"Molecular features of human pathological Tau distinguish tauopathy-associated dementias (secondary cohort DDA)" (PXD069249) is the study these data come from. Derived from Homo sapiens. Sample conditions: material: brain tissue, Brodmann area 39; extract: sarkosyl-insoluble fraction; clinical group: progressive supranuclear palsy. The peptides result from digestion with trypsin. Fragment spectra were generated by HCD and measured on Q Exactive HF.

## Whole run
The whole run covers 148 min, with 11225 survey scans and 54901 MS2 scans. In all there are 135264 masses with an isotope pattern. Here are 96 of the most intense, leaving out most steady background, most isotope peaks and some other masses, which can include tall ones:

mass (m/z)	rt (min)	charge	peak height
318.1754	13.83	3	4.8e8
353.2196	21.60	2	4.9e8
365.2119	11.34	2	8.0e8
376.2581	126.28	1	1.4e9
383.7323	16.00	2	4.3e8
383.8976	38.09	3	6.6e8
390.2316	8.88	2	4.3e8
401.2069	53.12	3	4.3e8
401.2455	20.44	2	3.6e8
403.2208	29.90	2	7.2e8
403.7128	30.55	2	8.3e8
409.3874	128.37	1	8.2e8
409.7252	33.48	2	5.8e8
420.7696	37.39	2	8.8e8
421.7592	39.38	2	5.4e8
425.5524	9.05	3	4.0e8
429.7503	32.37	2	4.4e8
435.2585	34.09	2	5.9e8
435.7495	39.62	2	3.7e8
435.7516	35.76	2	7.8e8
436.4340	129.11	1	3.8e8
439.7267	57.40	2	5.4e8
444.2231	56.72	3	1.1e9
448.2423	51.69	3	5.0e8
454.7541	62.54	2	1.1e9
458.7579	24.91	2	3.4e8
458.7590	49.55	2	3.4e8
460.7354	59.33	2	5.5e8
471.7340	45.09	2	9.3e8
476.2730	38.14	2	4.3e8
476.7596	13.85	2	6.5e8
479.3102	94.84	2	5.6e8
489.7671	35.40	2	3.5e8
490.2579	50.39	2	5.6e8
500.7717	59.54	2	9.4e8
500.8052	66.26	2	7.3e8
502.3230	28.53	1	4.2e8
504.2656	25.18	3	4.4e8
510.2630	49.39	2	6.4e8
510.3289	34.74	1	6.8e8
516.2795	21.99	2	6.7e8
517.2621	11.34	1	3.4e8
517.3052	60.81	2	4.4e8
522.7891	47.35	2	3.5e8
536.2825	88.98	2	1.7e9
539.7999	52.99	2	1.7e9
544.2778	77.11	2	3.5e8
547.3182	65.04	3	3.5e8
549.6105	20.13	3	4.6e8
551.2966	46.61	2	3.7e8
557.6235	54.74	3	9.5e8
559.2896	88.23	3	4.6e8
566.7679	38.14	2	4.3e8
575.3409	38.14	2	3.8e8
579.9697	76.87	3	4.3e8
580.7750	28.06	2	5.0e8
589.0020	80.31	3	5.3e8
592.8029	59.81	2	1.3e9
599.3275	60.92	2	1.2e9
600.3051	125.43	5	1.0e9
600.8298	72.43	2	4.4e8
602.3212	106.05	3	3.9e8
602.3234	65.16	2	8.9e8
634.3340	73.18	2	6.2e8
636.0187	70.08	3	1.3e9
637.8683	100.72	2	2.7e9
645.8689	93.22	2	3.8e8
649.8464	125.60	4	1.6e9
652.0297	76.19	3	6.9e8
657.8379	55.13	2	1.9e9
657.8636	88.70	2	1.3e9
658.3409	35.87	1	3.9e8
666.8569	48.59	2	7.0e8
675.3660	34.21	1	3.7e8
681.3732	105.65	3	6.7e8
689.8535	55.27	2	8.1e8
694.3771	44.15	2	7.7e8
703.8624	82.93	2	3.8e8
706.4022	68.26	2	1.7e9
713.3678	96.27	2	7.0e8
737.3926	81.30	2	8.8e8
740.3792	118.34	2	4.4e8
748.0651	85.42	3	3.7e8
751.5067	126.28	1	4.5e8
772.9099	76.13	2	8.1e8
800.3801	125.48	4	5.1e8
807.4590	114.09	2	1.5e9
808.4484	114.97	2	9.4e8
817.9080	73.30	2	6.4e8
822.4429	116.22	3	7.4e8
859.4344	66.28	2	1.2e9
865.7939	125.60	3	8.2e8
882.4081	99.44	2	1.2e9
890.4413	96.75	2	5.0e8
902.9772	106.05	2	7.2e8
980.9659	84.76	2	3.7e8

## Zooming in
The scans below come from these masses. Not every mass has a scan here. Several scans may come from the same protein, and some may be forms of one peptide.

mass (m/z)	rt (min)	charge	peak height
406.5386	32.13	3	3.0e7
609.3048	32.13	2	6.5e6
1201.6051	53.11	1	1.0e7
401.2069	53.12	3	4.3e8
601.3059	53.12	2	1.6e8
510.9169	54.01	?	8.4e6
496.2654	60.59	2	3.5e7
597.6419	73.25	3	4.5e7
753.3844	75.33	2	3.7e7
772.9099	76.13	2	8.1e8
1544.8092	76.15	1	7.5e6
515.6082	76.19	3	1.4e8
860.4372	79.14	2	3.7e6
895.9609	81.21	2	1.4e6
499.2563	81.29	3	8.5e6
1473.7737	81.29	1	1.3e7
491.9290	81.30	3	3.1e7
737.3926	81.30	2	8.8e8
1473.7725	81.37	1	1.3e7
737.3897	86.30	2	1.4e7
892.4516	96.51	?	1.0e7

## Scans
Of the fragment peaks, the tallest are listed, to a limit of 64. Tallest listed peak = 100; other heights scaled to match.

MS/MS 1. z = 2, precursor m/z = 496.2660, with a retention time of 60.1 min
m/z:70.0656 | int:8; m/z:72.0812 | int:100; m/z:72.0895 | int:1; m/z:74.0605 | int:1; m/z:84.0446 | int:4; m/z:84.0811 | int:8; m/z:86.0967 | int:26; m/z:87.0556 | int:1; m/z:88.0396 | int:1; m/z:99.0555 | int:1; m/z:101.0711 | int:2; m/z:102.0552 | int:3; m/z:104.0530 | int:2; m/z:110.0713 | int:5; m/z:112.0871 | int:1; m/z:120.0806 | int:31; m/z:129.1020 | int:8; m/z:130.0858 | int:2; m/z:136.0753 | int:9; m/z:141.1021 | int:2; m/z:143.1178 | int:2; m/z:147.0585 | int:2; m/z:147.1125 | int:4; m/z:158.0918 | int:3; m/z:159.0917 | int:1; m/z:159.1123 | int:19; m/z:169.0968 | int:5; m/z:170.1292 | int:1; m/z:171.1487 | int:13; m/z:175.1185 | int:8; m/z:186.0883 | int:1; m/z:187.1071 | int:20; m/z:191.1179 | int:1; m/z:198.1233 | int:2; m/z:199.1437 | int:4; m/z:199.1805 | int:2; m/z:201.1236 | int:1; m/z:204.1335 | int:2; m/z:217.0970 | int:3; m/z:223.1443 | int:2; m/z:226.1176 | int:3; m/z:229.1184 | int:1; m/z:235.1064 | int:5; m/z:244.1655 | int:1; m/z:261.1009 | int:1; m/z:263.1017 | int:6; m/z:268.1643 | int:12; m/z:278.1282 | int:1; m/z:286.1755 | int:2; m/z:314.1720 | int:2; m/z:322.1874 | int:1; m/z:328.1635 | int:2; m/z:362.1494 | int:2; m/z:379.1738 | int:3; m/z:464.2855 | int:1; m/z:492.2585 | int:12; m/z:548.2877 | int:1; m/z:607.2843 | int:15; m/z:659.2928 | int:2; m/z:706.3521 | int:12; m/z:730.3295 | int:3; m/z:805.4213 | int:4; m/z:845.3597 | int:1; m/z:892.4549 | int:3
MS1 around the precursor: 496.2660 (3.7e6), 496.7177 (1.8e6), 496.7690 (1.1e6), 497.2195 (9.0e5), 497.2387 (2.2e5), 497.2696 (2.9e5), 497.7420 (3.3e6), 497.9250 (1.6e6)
Assignments: 175.1185 (y1), 278.1282 (y2), 379.1738 (y3), 492.2585 (y4), 607.2843 (y5), 706.3521 (y6), 805.4213 (y7), 892.4549 (y8), 187.1071 (b2), 286.1755 (b3), 158.0918 (y1-NH3), 261.1009 (y2-NH3), 362.1494 (y3-NH3), 169.0968 (b2-H2O), 268.1643 (b3-H2O), 159.1123 (a2), 171.1487 (internal-VV-CO), 199.1437 (internal-VV), 201.1236 (internal-DL-CO), 229.1184 (internal-DL), 314.1720 (internal-VVD), 72.0812 (immonium V), 74.0605 (immonium T), 86.0967 (immonium L/I), 88.0396 (immonium D), 112.0871 (immonium R-NH3)
Assignment: VSVVDLTCR 0.99

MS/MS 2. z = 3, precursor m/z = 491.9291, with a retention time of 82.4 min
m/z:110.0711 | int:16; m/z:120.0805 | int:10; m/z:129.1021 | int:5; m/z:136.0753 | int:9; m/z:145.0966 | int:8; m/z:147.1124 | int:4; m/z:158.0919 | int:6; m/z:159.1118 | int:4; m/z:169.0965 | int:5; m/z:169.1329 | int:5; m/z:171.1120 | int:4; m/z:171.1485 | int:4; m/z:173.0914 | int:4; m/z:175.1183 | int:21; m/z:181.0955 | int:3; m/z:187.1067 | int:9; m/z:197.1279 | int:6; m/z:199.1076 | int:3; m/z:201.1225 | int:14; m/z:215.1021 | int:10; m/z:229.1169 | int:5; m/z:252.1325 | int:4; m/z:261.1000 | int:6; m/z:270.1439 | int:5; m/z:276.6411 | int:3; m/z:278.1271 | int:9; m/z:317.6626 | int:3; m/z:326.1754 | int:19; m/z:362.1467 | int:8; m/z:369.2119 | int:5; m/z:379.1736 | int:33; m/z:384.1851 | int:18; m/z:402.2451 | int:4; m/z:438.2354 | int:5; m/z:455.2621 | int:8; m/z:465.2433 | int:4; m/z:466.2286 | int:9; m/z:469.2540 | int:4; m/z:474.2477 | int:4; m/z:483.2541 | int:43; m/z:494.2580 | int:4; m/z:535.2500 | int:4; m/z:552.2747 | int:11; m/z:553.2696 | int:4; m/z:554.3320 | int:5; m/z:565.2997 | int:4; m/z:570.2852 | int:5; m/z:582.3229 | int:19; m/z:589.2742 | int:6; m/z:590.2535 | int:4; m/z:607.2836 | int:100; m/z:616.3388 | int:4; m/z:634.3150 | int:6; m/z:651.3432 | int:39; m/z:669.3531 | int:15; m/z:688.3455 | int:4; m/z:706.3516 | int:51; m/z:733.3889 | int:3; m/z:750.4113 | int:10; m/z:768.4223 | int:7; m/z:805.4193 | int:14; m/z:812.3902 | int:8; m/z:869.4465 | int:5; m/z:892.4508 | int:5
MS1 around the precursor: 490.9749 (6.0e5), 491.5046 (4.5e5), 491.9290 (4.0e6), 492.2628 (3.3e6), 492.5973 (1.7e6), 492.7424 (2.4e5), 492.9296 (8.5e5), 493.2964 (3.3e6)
Against scan 1, this peptide measures about 482.25 Da heavier. The peaks in common include scan 1's y1, y2, y3, y5, y6, y7 and y8. Moved by the same mass: scan 1's b2 to 669.3531 (b7 here), b3 to 768.4223 (b8 here).
Assignments: 175.1183 (y1), 278.1271 (y2), 379.1736 (y3), 607.2836 (y5), 706.3516 (y6), 805.4193 (y7), 892.4508 (y8), 197.1279 (b2), 369.2119 (b4), 483.2541 (b5), 582.3229 (b6), 669.3531 (b7), 768.4223 (b8), 158.0919 (y1-NH3), 261.1000 (y2-NH3), 362.1467 (y3-NH3), 474.2477 (y4-H2O), 589.2742 (y5-H2O), 590.2535 (y5-NH3), 688.3455 (y6-H2O), 465.2433 (b5-H2O), 466.2286 (b5-NH3), 565.2997 (b6-NH3), 651.3432 (b7-H2O), 750.4113 (b8-H2O), 169.1329 (a2), 455.2621 (a5), 145.0966 (internal-TA-CO), 159.1118 (internal-VS-CO), 169.0965 (internal-VS-H2O), 171.1120 (internal-PT-CO), 173.0914 (internal-TA), 181.0955 (internal-PT-H2O), 187.1067 (internal-VS), 199.1076 (internal-PT), 201.1225 (internal-DL-CO), 215.1021 (internal-VD), 229.1169 (internal-DL), 252.1325 (internal-PTA-H2O), 270.1439 (internal-PTA), 384.1851 (internal-PTAN), 570.2852 (internal-PTANVS)
Assignment: VPTANVSVVDLTCR 0.98

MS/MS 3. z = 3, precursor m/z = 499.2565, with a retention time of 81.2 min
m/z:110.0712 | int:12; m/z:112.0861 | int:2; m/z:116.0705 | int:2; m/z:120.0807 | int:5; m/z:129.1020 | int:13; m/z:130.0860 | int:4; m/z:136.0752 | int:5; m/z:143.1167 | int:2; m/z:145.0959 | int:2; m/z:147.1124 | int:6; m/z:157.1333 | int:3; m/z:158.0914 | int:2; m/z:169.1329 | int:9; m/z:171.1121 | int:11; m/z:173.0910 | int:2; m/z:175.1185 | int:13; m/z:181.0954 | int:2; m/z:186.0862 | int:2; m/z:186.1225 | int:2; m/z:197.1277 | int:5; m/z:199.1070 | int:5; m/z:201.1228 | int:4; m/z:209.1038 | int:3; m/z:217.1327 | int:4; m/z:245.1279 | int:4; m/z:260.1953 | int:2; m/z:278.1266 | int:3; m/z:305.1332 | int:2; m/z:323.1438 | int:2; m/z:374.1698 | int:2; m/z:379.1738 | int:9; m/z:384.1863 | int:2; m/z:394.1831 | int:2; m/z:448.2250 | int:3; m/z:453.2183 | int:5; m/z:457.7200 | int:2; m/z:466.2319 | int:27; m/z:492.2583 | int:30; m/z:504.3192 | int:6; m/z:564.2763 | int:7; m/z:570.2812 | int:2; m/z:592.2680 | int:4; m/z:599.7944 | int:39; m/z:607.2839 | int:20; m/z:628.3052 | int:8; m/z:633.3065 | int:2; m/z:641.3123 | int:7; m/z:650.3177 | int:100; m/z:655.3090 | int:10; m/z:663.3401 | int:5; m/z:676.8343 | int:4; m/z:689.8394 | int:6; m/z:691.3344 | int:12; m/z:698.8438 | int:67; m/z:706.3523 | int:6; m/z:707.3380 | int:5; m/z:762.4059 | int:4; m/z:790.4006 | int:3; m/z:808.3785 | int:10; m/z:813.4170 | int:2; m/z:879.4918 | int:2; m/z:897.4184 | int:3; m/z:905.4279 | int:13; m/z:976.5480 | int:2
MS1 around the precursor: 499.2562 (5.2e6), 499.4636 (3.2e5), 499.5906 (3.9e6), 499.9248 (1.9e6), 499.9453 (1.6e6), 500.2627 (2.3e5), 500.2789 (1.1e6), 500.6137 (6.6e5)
Assignments: -
Assignment: not identified

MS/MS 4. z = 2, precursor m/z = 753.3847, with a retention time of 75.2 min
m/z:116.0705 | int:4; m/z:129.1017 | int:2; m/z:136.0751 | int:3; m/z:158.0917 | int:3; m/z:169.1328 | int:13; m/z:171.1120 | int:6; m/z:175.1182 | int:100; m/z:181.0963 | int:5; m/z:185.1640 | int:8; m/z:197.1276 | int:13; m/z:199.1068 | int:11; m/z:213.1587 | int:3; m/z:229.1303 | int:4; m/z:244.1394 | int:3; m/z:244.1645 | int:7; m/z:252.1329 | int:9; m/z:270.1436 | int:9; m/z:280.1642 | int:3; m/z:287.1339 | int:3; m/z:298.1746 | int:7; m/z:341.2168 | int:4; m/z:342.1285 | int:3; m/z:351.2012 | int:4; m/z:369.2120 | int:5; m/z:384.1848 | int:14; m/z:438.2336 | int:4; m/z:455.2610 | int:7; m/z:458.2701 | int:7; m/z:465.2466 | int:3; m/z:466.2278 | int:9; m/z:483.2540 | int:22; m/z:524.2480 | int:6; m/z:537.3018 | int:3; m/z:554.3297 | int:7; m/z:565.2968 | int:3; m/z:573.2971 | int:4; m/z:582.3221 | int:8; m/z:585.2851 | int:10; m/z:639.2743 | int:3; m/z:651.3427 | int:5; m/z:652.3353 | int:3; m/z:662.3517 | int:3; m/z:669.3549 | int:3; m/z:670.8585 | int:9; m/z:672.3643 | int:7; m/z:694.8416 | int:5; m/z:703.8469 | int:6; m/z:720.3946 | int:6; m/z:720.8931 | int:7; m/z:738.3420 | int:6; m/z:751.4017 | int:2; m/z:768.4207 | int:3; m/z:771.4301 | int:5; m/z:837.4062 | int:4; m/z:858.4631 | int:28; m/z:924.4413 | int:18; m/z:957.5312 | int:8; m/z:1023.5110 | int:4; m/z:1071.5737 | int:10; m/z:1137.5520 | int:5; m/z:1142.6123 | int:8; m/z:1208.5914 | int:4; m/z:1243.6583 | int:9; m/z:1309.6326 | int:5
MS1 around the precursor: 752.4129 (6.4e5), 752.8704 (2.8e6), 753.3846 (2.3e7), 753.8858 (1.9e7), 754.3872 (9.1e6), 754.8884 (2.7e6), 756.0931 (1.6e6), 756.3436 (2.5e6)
Against scan 2, the neutral mass is about 31.99 Da heavier. Recurring here: that scan's b2, b4, b5, b6, b7, b8 and y1. Shifted by that mass: that scan's y5 to 639.2743, y6 to 738.3420, y7 to 837.4062, y8 to 924.4413.
Assignments: 175.1182 (y1), 524.2480 (y4), 639.2743 (y5), 738.3420 (y6), 837.4062 (y7), 924.4413 (y8), 1023.5110 (y9), 1137.5520 (y10), 1208.5914 (y11), 1309.6326 (y12), 703.8469 (y13++), 197.1276 (b2), 298.1746 (b3), 369.2120 (b4), 483.2540 (b5), 582.3221 (b6), 669.3549 (b7), 768.4207 (b8), 158.0917 (y1-NH3), 694.8416 (y13-H2O++), 280.1642 (b3-H2O), 351.2012 (b4-H2O), 465.2466 (b5-H2O), 466.2278 (b5-NH3), 565.2968 (b6-NH3), 651.3427 (b7-H2O), 751.4017 (b8-NH3), 169.1328 (a2), 341.2168 (a4), 455.2610 (a5), 554.3297 (a6), 171.1120 (internal-PT-CO), 181.0963 (internal-PT-H2O), 199.1068 (internal-PT), 252.1329 (internal-PTA-H2O), 270.1436 (internal-PTA), 287.1339 (internal-TAN), 384.1848 (internal-PTAN)
Assignment: VPTANVSVVDLTC[+31.9898]R 0.85 or something unlisted 0.15

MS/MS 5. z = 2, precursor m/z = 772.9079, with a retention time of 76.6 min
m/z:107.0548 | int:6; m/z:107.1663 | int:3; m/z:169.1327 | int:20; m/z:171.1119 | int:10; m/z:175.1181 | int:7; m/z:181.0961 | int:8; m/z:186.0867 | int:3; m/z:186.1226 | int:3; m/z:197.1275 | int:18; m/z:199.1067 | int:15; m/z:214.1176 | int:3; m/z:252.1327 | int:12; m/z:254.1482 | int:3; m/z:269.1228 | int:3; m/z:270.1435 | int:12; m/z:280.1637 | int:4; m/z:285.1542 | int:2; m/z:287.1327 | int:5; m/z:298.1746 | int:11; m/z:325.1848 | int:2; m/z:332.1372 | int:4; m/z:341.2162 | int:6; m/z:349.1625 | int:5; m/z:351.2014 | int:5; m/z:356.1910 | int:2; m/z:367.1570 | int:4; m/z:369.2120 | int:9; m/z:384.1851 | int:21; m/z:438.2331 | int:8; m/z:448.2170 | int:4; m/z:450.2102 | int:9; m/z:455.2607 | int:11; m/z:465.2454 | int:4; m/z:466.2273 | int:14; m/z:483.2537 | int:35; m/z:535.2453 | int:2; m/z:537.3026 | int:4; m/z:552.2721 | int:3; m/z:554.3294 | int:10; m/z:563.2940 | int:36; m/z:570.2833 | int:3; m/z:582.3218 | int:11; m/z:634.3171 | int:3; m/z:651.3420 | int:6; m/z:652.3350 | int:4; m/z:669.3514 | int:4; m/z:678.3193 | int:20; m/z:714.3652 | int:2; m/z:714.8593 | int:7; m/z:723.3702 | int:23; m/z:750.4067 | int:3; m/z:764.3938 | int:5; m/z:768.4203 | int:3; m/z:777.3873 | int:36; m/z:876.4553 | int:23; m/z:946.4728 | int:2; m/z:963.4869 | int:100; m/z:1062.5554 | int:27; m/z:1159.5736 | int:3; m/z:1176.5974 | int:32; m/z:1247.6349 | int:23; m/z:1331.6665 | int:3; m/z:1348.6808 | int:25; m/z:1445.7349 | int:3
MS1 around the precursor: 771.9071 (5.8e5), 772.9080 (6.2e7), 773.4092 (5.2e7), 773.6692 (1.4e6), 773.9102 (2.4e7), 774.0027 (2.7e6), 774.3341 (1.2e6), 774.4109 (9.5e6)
Relative to scan 2, this peptide measures about 71.04 Da heavier. Recurring here: scan 2's b2, b4, b5, b6, b7, b8 and y1. Shifted by that mass: that scan's y2 to 349.1625, y3 to 450.2102, y5 to 678.3193, y6 to 777.3873, y7 to 876.4553.
Assignments: 175.1181 (y1), 349.1625 (y2), 450.2102 (y3), 563.2940 (y4), 678.3193 (y5), 777.3873 (y6), 876.4553 (y7), 963.4869 (y8), 1062.5554 (y9), 1176.5974 (y10), 1247.6349 (y11), 1348.6808 (y12), 1445.7349 (y13), 723.3702 (y13++), 197.1275 (b2), 298.1746 (b3), 369.2120 (b4), 483.2537 (b5), 582.3218 (b6), 669.3514 (b7), 768.4203 (b8), 332.1372 (y2-NH3), 1159.5736 (y10-NH3), 1331.6665 (y12-NH3), 714.3652 (y13-H2O++), 714.8593 (y13-NH3++), 280.1637 (b3-H2O), 351.2014 (b4-H2O), 465.2454 (b5-H2O), 466.2273 (b5-NH3), 651.3420 (b7-H2O), 750.4067 (b8-H2O), 169.1327 (a2), 341.2162 (a4), 455.2607 (a5), 554.3294 (a6), 764.3938 (parent-NH3++), 171.1119 (internal-PT-CO), 181.0961 (internal-PT-H2O), 186.0867 (internal-AN), 186.1226 (internal-NV-CO), 199.1067 (internal-PT), 214.1176 (internal-NV), 252.1327 (internal-PTA-H2O), 269.1228 (internal-TAN-H2O), 270.1435 (internal-PTA), 285.1542 (internal-ANV), 287.1327 (internal-TAN), 384.1851 (internal-PTAN), 570.2833 (internal-PTANVS)
Assignment: VPTANVSVVDLTC[+71.0371]R 0.90

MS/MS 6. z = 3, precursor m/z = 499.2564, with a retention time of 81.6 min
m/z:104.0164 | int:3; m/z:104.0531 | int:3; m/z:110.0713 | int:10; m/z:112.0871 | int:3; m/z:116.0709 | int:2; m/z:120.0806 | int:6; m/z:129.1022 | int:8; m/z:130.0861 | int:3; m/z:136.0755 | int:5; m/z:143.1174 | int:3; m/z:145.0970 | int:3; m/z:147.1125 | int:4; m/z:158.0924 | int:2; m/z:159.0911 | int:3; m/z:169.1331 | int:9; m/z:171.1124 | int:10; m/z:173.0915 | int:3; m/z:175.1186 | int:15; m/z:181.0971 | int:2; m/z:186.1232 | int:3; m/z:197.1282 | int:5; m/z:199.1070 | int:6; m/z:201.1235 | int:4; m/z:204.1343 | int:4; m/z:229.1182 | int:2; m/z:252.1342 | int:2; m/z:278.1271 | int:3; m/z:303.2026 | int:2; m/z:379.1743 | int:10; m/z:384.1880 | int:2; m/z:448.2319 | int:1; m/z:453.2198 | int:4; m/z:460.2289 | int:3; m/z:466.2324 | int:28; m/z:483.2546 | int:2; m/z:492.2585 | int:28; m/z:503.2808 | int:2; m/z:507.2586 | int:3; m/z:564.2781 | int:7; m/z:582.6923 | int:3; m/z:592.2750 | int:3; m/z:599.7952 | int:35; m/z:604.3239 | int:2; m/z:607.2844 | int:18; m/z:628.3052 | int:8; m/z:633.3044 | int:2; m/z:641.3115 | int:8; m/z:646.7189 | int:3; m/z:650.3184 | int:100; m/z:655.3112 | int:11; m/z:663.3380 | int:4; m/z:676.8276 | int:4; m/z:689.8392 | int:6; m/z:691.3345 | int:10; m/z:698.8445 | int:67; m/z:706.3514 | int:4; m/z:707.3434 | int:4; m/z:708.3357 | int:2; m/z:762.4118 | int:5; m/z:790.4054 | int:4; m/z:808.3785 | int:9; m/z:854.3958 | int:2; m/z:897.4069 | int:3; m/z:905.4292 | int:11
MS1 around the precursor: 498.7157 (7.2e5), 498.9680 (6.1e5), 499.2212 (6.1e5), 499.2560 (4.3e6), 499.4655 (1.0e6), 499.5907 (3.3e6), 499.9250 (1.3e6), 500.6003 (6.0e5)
Assignments: -
Assignment: no peptide assigned

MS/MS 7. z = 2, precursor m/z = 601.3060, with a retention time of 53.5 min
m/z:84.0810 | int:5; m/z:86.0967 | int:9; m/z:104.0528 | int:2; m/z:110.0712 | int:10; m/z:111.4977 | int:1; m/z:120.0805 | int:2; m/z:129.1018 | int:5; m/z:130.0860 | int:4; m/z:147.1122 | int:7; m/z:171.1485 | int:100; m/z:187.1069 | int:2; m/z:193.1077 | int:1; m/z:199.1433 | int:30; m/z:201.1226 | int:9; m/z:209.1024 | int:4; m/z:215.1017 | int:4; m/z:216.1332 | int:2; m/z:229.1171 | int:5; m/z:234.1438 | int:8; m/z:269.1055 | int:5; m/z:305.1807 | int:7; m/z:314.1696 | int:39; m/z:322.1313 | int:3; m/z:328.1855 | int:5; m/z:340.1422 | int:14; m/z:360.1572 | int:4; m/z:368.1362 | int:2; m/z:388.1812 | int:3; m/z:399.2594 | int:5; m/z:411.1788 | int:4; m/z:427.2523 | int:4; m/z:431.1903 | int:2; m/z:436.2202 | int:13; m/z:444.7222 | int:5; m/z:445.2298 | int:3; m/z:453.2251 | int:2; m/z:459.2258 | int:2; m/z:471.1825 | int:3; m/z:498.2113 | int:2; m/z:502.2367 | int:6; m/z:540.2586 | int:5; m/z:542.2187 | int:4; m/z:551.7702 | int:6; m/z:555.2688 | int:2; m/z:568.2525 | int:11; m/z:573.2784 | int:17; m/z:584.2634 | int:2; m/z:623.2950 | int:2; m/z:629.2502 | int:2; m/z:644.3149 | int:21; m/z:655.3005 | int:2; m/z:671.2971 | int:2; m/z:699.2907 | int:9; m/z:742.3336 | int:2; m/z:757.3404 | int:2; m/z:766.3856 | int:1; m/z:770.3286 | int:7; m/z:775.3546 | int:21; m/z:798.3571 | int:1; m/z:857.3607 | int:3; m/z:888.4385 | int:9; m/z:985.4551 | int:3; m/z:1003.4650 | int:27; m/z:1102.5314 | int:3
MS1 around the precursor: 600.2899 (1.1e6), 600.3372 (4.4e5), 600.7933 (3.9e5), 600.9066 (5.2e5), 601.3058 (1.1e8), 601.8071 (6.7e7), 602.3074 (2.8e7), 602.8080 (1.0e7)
Assignments: 147.1122 (y1), 234.1438 (y2), 305.1807 (y3), 436.2202 (y4), 573.2784 (y5), 644.3149 (y6), 775.3546 (y7), 388.1812 (y7++), 888.4385 (y8), 444.7222 (y8++), 1003.4650 (y9), 502.2367 (y9++), 1102.5314 (y10), 551.7702 (y10++), 199.1433 (b2), 314.1696 (b3), 427.2523 (b4), 766.3856 (b7), 129.1018 (y1-H2O), 130.0860 (y1-NH3), 216.1332 (y2-H2O), 555.2688 (y5-H2O), 757.3404 (y7-H2O), 985.4551 (y9-H2O), 171.1485 (a2), 399.2594 (a4), 187.1069 (internal-VD-CO), 201.1226 (internal-DL-CO), 209.1024 (internal-AH), 215.1017 (internal-VD), 229.1171 (internal-DL), 269.1055 (internal-HM), 328.1855 (internal-VDL), 340.1422 (internal-MAH), 360.1572 (internal-DLM), 411.1788 (internal-AHMA), 431.1903 (internal-DLMA), 453.2251 (internal-LMAH), 459.2258 (internal-VDLM), 471.1825 (internal-MAHM), 84.0810 (immonium K-NH3), 86.0967 (immonium L/I), 104.0528 (immonium M), 110.0712 (immonium H)
Assignment: VVDLMAHMASK 0.99

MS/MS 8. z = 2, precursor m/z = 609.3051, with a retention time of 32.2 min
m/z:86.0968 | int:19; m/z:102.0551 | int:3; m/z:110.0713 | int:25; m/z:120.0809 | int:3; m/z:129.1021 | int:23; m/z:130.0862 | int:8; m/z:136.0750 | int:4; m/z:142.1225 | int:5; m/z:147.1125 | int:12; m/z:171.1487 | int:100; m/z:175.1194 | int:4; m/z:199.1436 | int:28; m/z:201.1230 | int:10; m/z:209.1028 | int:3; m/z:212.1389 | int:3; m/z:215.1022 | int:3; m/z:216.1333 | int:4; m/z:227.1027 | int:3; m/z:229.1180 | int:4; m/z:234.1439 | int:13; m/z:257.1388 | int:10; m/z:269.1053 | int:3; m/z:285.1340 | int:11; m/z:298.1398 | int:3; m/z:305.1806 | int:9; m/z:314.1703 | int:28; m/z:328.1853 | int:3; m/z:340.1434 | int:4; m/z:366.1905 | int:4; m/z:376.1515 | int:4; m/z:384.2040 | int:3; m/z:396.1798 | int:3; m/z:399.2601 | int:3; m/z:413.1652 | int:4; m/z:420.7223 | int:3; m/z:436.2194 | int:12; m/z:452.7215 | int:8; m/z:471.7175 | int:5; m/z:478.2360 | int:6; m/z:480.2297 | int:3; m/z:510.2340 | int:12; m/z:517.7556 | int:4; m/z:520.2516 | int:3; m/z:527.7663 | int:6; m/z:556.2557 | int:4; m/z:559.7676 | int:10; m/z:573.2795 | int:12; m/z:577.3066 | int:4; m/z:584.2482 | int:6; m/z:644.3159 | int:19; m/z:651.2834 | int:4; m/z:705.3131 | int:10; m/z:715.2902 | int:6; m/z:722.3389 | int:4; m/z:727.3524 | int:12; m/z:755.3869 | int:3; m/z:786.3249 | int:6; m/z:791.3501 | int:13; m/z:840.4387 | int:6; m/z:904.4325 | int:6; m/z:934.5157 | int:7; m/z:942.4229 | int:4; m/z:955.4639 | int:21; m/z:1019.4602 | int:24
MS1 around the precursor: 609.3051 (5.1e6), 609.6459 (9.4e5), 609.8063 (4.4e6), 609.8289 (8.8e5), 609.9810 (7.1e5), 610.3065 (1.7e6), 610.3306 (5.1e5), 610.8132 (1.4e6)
Relative to scan 7, the neutral mass is about 16.00 Da heavier. Recurring here: scan 7's b2, b3, y1, y2, y3, y4, y5 and y6. Shifted by that mass, divided by the ion's charge: scan 7's y7 to 791.3501, y7++ to 396.1798, y8 to 904.4325, y8++ to 452.7215, y9 to 1019.4602.
Assignments: 147.1125 (y1), 234.1439 (y2), 305.1806 (y3), 436.2194 (y4), 573.2795 (y5), 644.3159 (y6), 791.3501 (y7), 396.1798 (y7++), 904.4325 (y8), 452.7215 (y8++), 1019.4602 (y9), 510.2340 (y9++), 559.7676 (y10++), 199.1436 (b2), 314.1703 (b3), 129.1021 (y1-H2O), 130.0862 (y1-NH3), 216.1333 (y2-H2O), 556.2557 (y5-NH3), 727.3524 (y7-CH4SO), 840.4387 (y8-CH4SO), 420.7223 (y8-CH4SO++), 955.4639 (y9-CH4SO), 478.2360 (y9-CH4SO++), 527.7663 (y10-CH4SO++), 171.1487 (a2), 577.3066 (parent-CH4SO++), 201.1230 (internal-DL-CO), 209.1028 (internal-AH), 215.1022 (internal-VD), 229.1180 (internal-DL), 269.1053 (internal-HM), 328.1853 (internal-VDL), 340.1434 (internal-AHM), 376.1515 (internal-DLM[+15.9949]), 86.0968 (immonium L/I), 110.0713 (immonium H)
Assignment: VVDLM[+15.9949]AHMASK 0.99

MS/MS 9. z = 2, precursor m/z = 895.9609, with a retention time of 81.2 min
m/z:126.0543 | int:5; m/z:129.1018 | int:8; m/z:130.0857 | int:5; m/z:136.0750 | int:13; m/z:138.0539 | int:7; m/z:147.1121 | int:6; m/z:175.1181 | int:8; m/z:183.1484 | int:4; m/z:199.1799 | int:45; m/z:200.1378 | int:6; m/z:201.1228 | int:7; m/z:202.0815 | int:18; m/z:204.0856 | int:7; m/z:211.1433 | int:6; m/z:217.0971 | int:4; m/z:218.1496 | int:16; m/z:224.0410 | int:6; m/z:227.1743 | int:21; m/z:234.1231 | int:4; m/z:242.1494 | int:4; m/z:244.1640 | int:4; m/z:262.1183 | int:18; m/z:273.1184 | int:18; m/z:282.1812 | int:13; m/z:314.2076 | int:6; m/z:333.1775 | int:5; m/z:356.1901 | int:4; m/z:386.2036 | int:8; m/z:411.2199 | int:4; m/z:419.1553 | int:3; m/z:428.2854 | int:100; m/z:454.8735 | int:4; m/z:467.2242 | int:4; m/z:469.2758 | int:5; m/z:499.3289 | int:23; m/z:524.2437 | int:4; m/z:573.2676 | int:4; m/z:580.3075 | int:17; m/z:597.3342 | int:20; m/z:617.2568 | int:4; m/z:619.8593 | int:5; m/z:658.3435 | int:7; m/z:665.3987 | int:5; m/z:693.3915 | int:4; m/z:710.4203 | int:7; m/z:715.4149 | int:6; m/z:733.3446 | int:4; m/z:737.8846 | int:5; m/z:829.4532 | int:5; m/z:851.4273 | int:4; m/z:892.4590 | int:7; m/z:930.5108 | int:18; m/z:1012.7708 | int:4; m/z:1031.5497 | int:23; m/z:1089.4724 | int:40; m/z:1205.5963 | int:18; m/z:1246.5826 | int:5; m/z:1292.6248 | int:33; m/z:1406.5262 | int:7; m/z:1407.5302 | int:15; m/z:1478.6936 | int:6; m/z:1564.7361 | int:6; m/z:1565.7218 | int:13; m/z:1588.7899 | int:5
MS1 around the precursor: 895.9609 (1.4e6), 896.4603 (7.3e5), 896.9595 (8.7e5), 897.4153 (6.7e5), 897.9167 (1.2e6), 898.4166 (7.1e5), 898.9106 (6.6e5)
Assignments: 147.1121 (y1), 218.1496 (y2), 428.2854 (y4), 715.4149 (y7), 829.4532 (y8), 930.5108 (y9), 1031.5497 (y10), 1205.5963 (y11), 1292.6248 (y12), 1564.7361 (y15), 227.1743 (b2), 314.2076 (b3), 129.1018 (y1-H2O), 130.0857 (y1-NH3), 200.1378 (y2-H2O), 201.1228 (y2-NH3), 411.2199 (b4-NH3), 199.1799 (a2), 183.1484 (internal-PL-CO), 202.0815 (internal-SN), 211.1433 (internal-PL), 273.1184 (internal-SNA), 282.1812 (internal-LAP), 386.2036 (internal-ISNA)
Assignment: IISNASC[+71.0371]TTNCLAPLAK 0.90

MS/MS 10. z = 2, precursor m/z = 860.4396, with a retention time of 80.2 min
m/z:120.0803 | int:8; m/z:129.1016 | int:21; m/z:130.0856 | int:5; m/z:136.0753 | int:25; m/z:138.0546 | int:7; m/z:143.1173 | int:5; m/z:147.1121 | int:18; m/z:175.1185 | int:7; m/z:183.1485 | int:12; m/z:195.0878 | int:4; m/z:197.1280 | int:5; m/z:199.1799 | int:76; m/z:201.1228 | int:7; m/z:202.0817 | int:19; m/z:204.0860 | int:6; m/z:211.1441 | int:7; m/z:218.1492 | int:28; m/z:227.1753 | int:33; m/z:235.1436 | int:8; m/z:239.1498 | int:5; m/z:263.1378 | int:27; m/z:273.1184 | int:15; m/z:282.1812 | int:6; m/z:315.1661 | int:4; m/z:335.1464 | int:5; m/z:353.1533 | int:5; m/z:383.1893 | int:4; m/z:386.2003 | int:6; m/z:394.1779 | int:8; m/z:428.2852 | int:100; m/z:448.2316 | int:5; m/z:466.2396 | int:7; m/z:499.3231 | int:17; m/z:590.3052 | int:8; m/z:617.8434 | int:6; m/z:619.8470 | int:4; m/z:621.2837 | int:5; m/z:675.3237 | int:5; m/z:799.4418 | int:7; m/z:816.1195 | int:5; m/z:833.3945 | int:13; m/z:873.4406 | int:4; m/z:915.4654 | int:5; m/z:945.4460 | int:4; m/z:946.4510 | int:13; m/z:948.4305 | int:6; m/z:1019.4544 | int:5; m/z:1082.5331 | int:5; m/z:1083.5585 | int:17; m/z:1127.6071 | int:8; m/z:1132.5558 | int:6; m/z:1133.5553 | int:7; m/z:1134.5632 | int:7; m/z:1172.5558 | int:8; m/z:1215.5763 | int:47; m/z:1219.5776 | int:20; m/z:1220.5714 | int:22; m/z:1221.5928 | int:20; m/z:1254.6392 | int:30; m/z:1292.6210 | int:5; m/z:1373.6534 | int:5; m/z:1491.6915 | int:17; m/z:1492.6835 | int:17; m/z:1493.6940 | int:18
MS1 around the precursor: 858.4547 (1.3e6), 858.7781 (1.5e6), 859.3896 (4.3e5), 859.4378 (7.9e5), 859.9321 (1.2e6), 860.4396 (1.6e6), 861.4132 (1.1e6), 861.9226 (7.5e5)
Against scan 9, the neutral mass is about 71.04 Da lighter. Recurring here: that scan's b2, y1, y2 and y4. Moved by the same mass: that scan's y11 to 1134.5632, y12 to 1221.5928, y15 to 1493.6940.
Assignments: 147.1121 (y1), 218.1492 (y2), 428.2852 (y4), 499.3231 (y5), 1134.5632 (y11), 1221.5928 (y12), 1493.6940 (y15), 227.1753 (b2), 129.1016 (y1-H2O), 130.0856 (y1-NH3), 201.1228 (y2-NH3), 199.1799 (a2), 273.1184 (internal-SNA), 282.1812 (internal-LAP), 315.1661 (internal-ISN), 386.2003 (internal-ISNA)
Assignment: IISNASCTTNCLAPLAK 0.90

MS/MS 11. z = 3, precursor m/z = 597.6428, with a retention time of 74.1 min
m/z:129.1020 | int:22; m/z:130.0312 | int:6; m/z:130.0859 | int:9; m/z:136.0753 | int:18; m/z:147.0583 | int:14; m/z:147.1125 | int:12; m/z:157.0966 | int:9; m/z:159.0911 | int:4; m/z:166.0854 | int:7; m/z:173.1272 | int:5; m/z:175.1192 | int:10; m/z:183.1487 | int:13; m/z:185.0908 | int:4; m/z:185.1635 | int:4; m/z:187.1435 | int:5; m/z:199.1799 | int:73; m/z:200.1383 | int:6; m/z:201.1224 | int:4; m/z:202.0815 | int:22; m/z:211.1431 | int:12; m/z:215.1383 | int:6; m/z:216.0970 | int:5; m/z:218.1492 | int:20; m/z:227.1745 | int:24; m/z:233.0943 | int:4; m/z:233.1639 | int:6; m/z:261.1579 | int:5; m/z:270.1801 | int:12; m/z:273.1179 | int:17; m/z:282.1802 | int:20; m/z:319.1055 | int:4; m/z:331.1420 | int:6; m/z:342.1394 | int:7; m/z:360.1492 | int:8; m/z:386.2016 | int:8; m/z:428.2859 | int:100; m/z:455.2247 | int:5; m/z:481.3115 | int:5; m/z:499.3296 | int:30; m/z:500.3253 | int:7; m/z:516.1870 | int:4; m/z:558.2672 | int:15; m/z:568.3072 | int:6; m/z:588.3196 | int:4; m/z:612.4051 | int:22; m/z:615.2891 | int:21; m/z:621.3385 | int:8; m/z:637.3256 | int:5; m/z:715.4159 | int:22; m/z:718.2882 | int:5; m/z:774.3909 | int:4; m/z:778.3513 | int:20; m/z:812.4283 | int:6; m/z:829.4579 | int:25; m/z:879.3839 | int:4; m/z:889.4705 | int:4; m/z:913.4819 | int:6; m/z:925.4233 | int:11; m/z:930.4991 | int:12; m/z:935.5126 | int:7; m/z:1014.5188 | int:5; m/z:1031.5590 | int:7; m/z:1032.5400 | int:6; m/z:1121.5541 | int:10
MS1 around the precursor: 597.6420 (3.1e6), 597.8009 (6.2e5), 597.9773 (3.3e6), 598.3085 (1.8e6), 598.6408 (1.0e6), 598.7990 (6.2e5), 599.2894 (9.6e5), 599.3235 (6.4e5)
Same neutral mass as scan 9, at another charge, but 7 min earlier. Shared peaks include that scan's b2, y1, y2, y4, y7, y8, y9 and y10.
Assignments: 147.1125 (y1), 218.1492 (y2), 428.2859 (y4), 612.4051 (y6), 715.4159 (y7), 829.4579 (y8), 930.4991 (y9), 1031.5590 (y10), 227.1745 (b2), 129.1020 (y1-H2O), 130.0859 (y1-NH3), 200.1383 (y2-H2O), 201.1224 (y2-NH3), 812.4283 (y8-NH3), 913.4819 (y9-NH3), 1014.5188 (y10-NH3), 568.3072 (b6-H2O), 199.1799 (a2), 183.1487 (internal-PL-CO), 202.0815 (internal-SN), 211.1431 (internal-PL), 216.0970 (internal-TN), 273.1179 (internal-SNA), 282.1802 (internal-LAP), 319.1055 (internal-TNC), 331.1420 (internal-NCL), 360.1492 (internal-SNAS), 386.2016 (internal-ISNA)
Assignment: IISNASC[+71.0371]TTNCLAPLAK 0.75 or something unlisted 0.25

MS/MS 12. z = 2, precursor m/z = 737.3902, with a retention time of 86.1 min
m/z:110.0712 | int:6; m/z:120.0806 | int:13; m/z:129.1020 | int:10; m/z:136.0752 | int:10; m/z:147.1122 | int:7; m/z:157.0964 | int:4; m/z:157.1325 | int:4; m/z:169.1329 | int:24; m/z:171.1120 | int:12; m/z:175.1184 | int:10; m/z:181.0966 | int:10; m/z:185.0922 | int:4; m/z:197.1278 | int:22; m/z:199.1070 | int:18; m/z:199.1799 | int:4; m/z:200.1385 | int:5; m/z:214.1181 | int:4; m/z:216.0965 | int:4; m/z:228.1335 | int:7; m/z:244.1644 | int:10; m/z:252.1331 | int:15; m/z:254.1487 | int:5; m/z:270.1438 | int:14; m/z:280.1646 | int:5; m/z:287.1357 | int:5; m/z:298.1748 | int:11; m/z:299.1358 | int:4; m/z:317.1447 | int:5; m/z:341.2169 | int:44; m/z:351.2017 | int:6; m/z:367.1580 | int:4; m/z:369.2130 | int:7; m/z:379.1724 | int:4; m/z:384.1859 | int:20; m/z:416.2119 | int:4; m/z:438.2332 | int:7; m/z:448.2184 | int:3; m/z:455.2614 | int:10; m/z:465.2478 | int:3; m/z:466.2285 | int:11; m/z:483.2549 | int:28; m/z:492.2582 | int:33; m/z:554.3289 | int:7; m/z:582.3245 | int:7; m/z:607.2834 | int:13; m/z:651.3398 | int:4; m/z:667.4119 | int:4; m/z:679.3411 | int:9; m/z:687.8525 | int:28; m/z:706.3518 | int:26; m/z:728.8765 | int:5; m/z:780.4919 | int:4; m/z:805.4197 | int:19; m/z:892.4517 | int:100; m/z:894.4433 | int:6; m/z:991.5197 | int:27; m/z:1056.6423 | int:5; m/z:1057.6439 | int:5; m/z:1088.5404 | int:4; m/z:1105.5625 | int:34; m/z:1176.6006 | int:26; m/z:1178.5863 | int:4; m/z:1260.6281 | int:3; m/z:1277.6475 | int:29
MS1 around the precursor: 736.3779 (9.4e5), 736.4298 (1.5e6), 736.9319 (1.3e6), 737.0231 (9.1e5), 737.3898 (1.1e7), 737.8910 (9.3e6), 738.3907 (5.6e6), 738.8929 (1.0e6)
Same neutral mass as scan 2, in a different charge state, but 4 min later. Recurring here: scan 2's b5, b6, y1, y3, y5, y6, y7 and y8.
Assignments: 175.1184 (y1), 379.1724 (y3), 492.2582 (y4), 607.2834 (y5), 706.3518 (y6), 805.4197 (y7), 892.4517 (y8), 991.5197 (y9), 1105.5625 (y10), 1176.6006 (y11), 1277.6475 (y12), 687.8525 (y13++), 197.1278 (b2), 298.1748 (b3), 369.2130 (b4), 483.2549 (b5), 582.3245 (b6), 1088.5404 (y10-NH3), 1260.6281 (y12-NH3), 679.3411 (y13-NH3++), 280.1646 (b3-H2O), 351.2017 (b4-H2O), 465.2478 (b5-H2O), 466.2285 (b5-NH3), 651.3398 (b7-H2O), 169.1329 (a2), 341.2169 (a4), 455.2614 (a5), 554.3289 (a6), 728.8765 (parent-NH3++), 171.1120 (internal-PT-CO), 181.0966 (internal-PT-H2O), 199.1070 (internal-PT), 214.1181 (internal-NV), 252.1331 (internal-PTA-H2O), 270.1438 (internal-PTA), 287.1357 (internal-TAN), 384.1859 (internal-PTAN)
Assignment: VPTANVSVVDLTCR 0.99

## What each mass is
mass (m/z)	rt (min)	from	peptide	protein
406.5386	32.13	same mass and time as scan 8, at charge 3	VVDLM[+15.9949]AHMASK	GAPDH
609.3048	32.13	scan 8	VVDLM[+15.9949]AHMASK	GAPDH
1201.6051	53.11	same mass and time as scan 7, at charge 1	VVDLMAHMASK	GAPDH
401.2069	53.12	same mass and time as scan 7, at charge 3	VVDLMAHMASK	GAPDH
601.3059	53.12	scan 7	VVDLMAHMASK	GAPDH
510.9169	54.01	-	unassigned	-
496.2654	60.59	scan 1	VSVVDLTCR	GAPDH (or a close relative)
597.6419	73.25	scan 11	IISNASC[+71.0371]TTNCLAPLAK (uncertain)	GAPDH, if the peptide is right
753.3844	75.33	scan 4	VPTANVSVVDLTC[+31.9898]R	GAPDH
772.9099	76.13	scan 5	VPTANVSVVDLTC[+71.0371]R	GAPDH
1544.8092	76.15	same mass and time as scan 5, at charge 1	VPTANVSVVDLTC[+71.0371]R	GAPDH
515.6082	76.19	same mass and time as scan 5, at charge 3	VPTANVSVVDLTC[+71.0371]R	GAPDH
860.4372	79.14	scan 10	IISNASCTTNCLAPLAK	GAPDH
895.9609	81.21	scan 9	IISNASC[+71.0371]TTNCLAPLAK	GAPDH
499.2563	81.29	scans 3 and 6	unassigned	-
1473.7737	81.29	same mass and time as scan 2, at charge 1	VPTANVSVVDLTCR	GAPDH
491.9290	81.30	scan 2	VPTANVSVVDLTCR	GAPDH
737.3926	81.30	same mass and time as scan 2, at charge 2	VPTANVSVVDLTCR	GAPDH
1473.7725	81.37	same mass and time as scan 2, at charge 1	VPTANVSVVDLTCR	GAPDH
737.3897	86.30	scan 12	VPTANVSVVDLTCR	GAPDH
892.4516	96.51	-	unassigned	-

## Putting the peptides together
- Scans 1, 2, 4, 5, 7, 8, 9, 10 and 12: 4 peptides of Glyceraldehyde-3-phosphate dehydrogenase (GAPDH, P04406). These scans cover residues 146-162, 235-248 and 324-334 of its 335 residues. 1 of the peptides could also come from a close relative. Scan 11 may belong here too.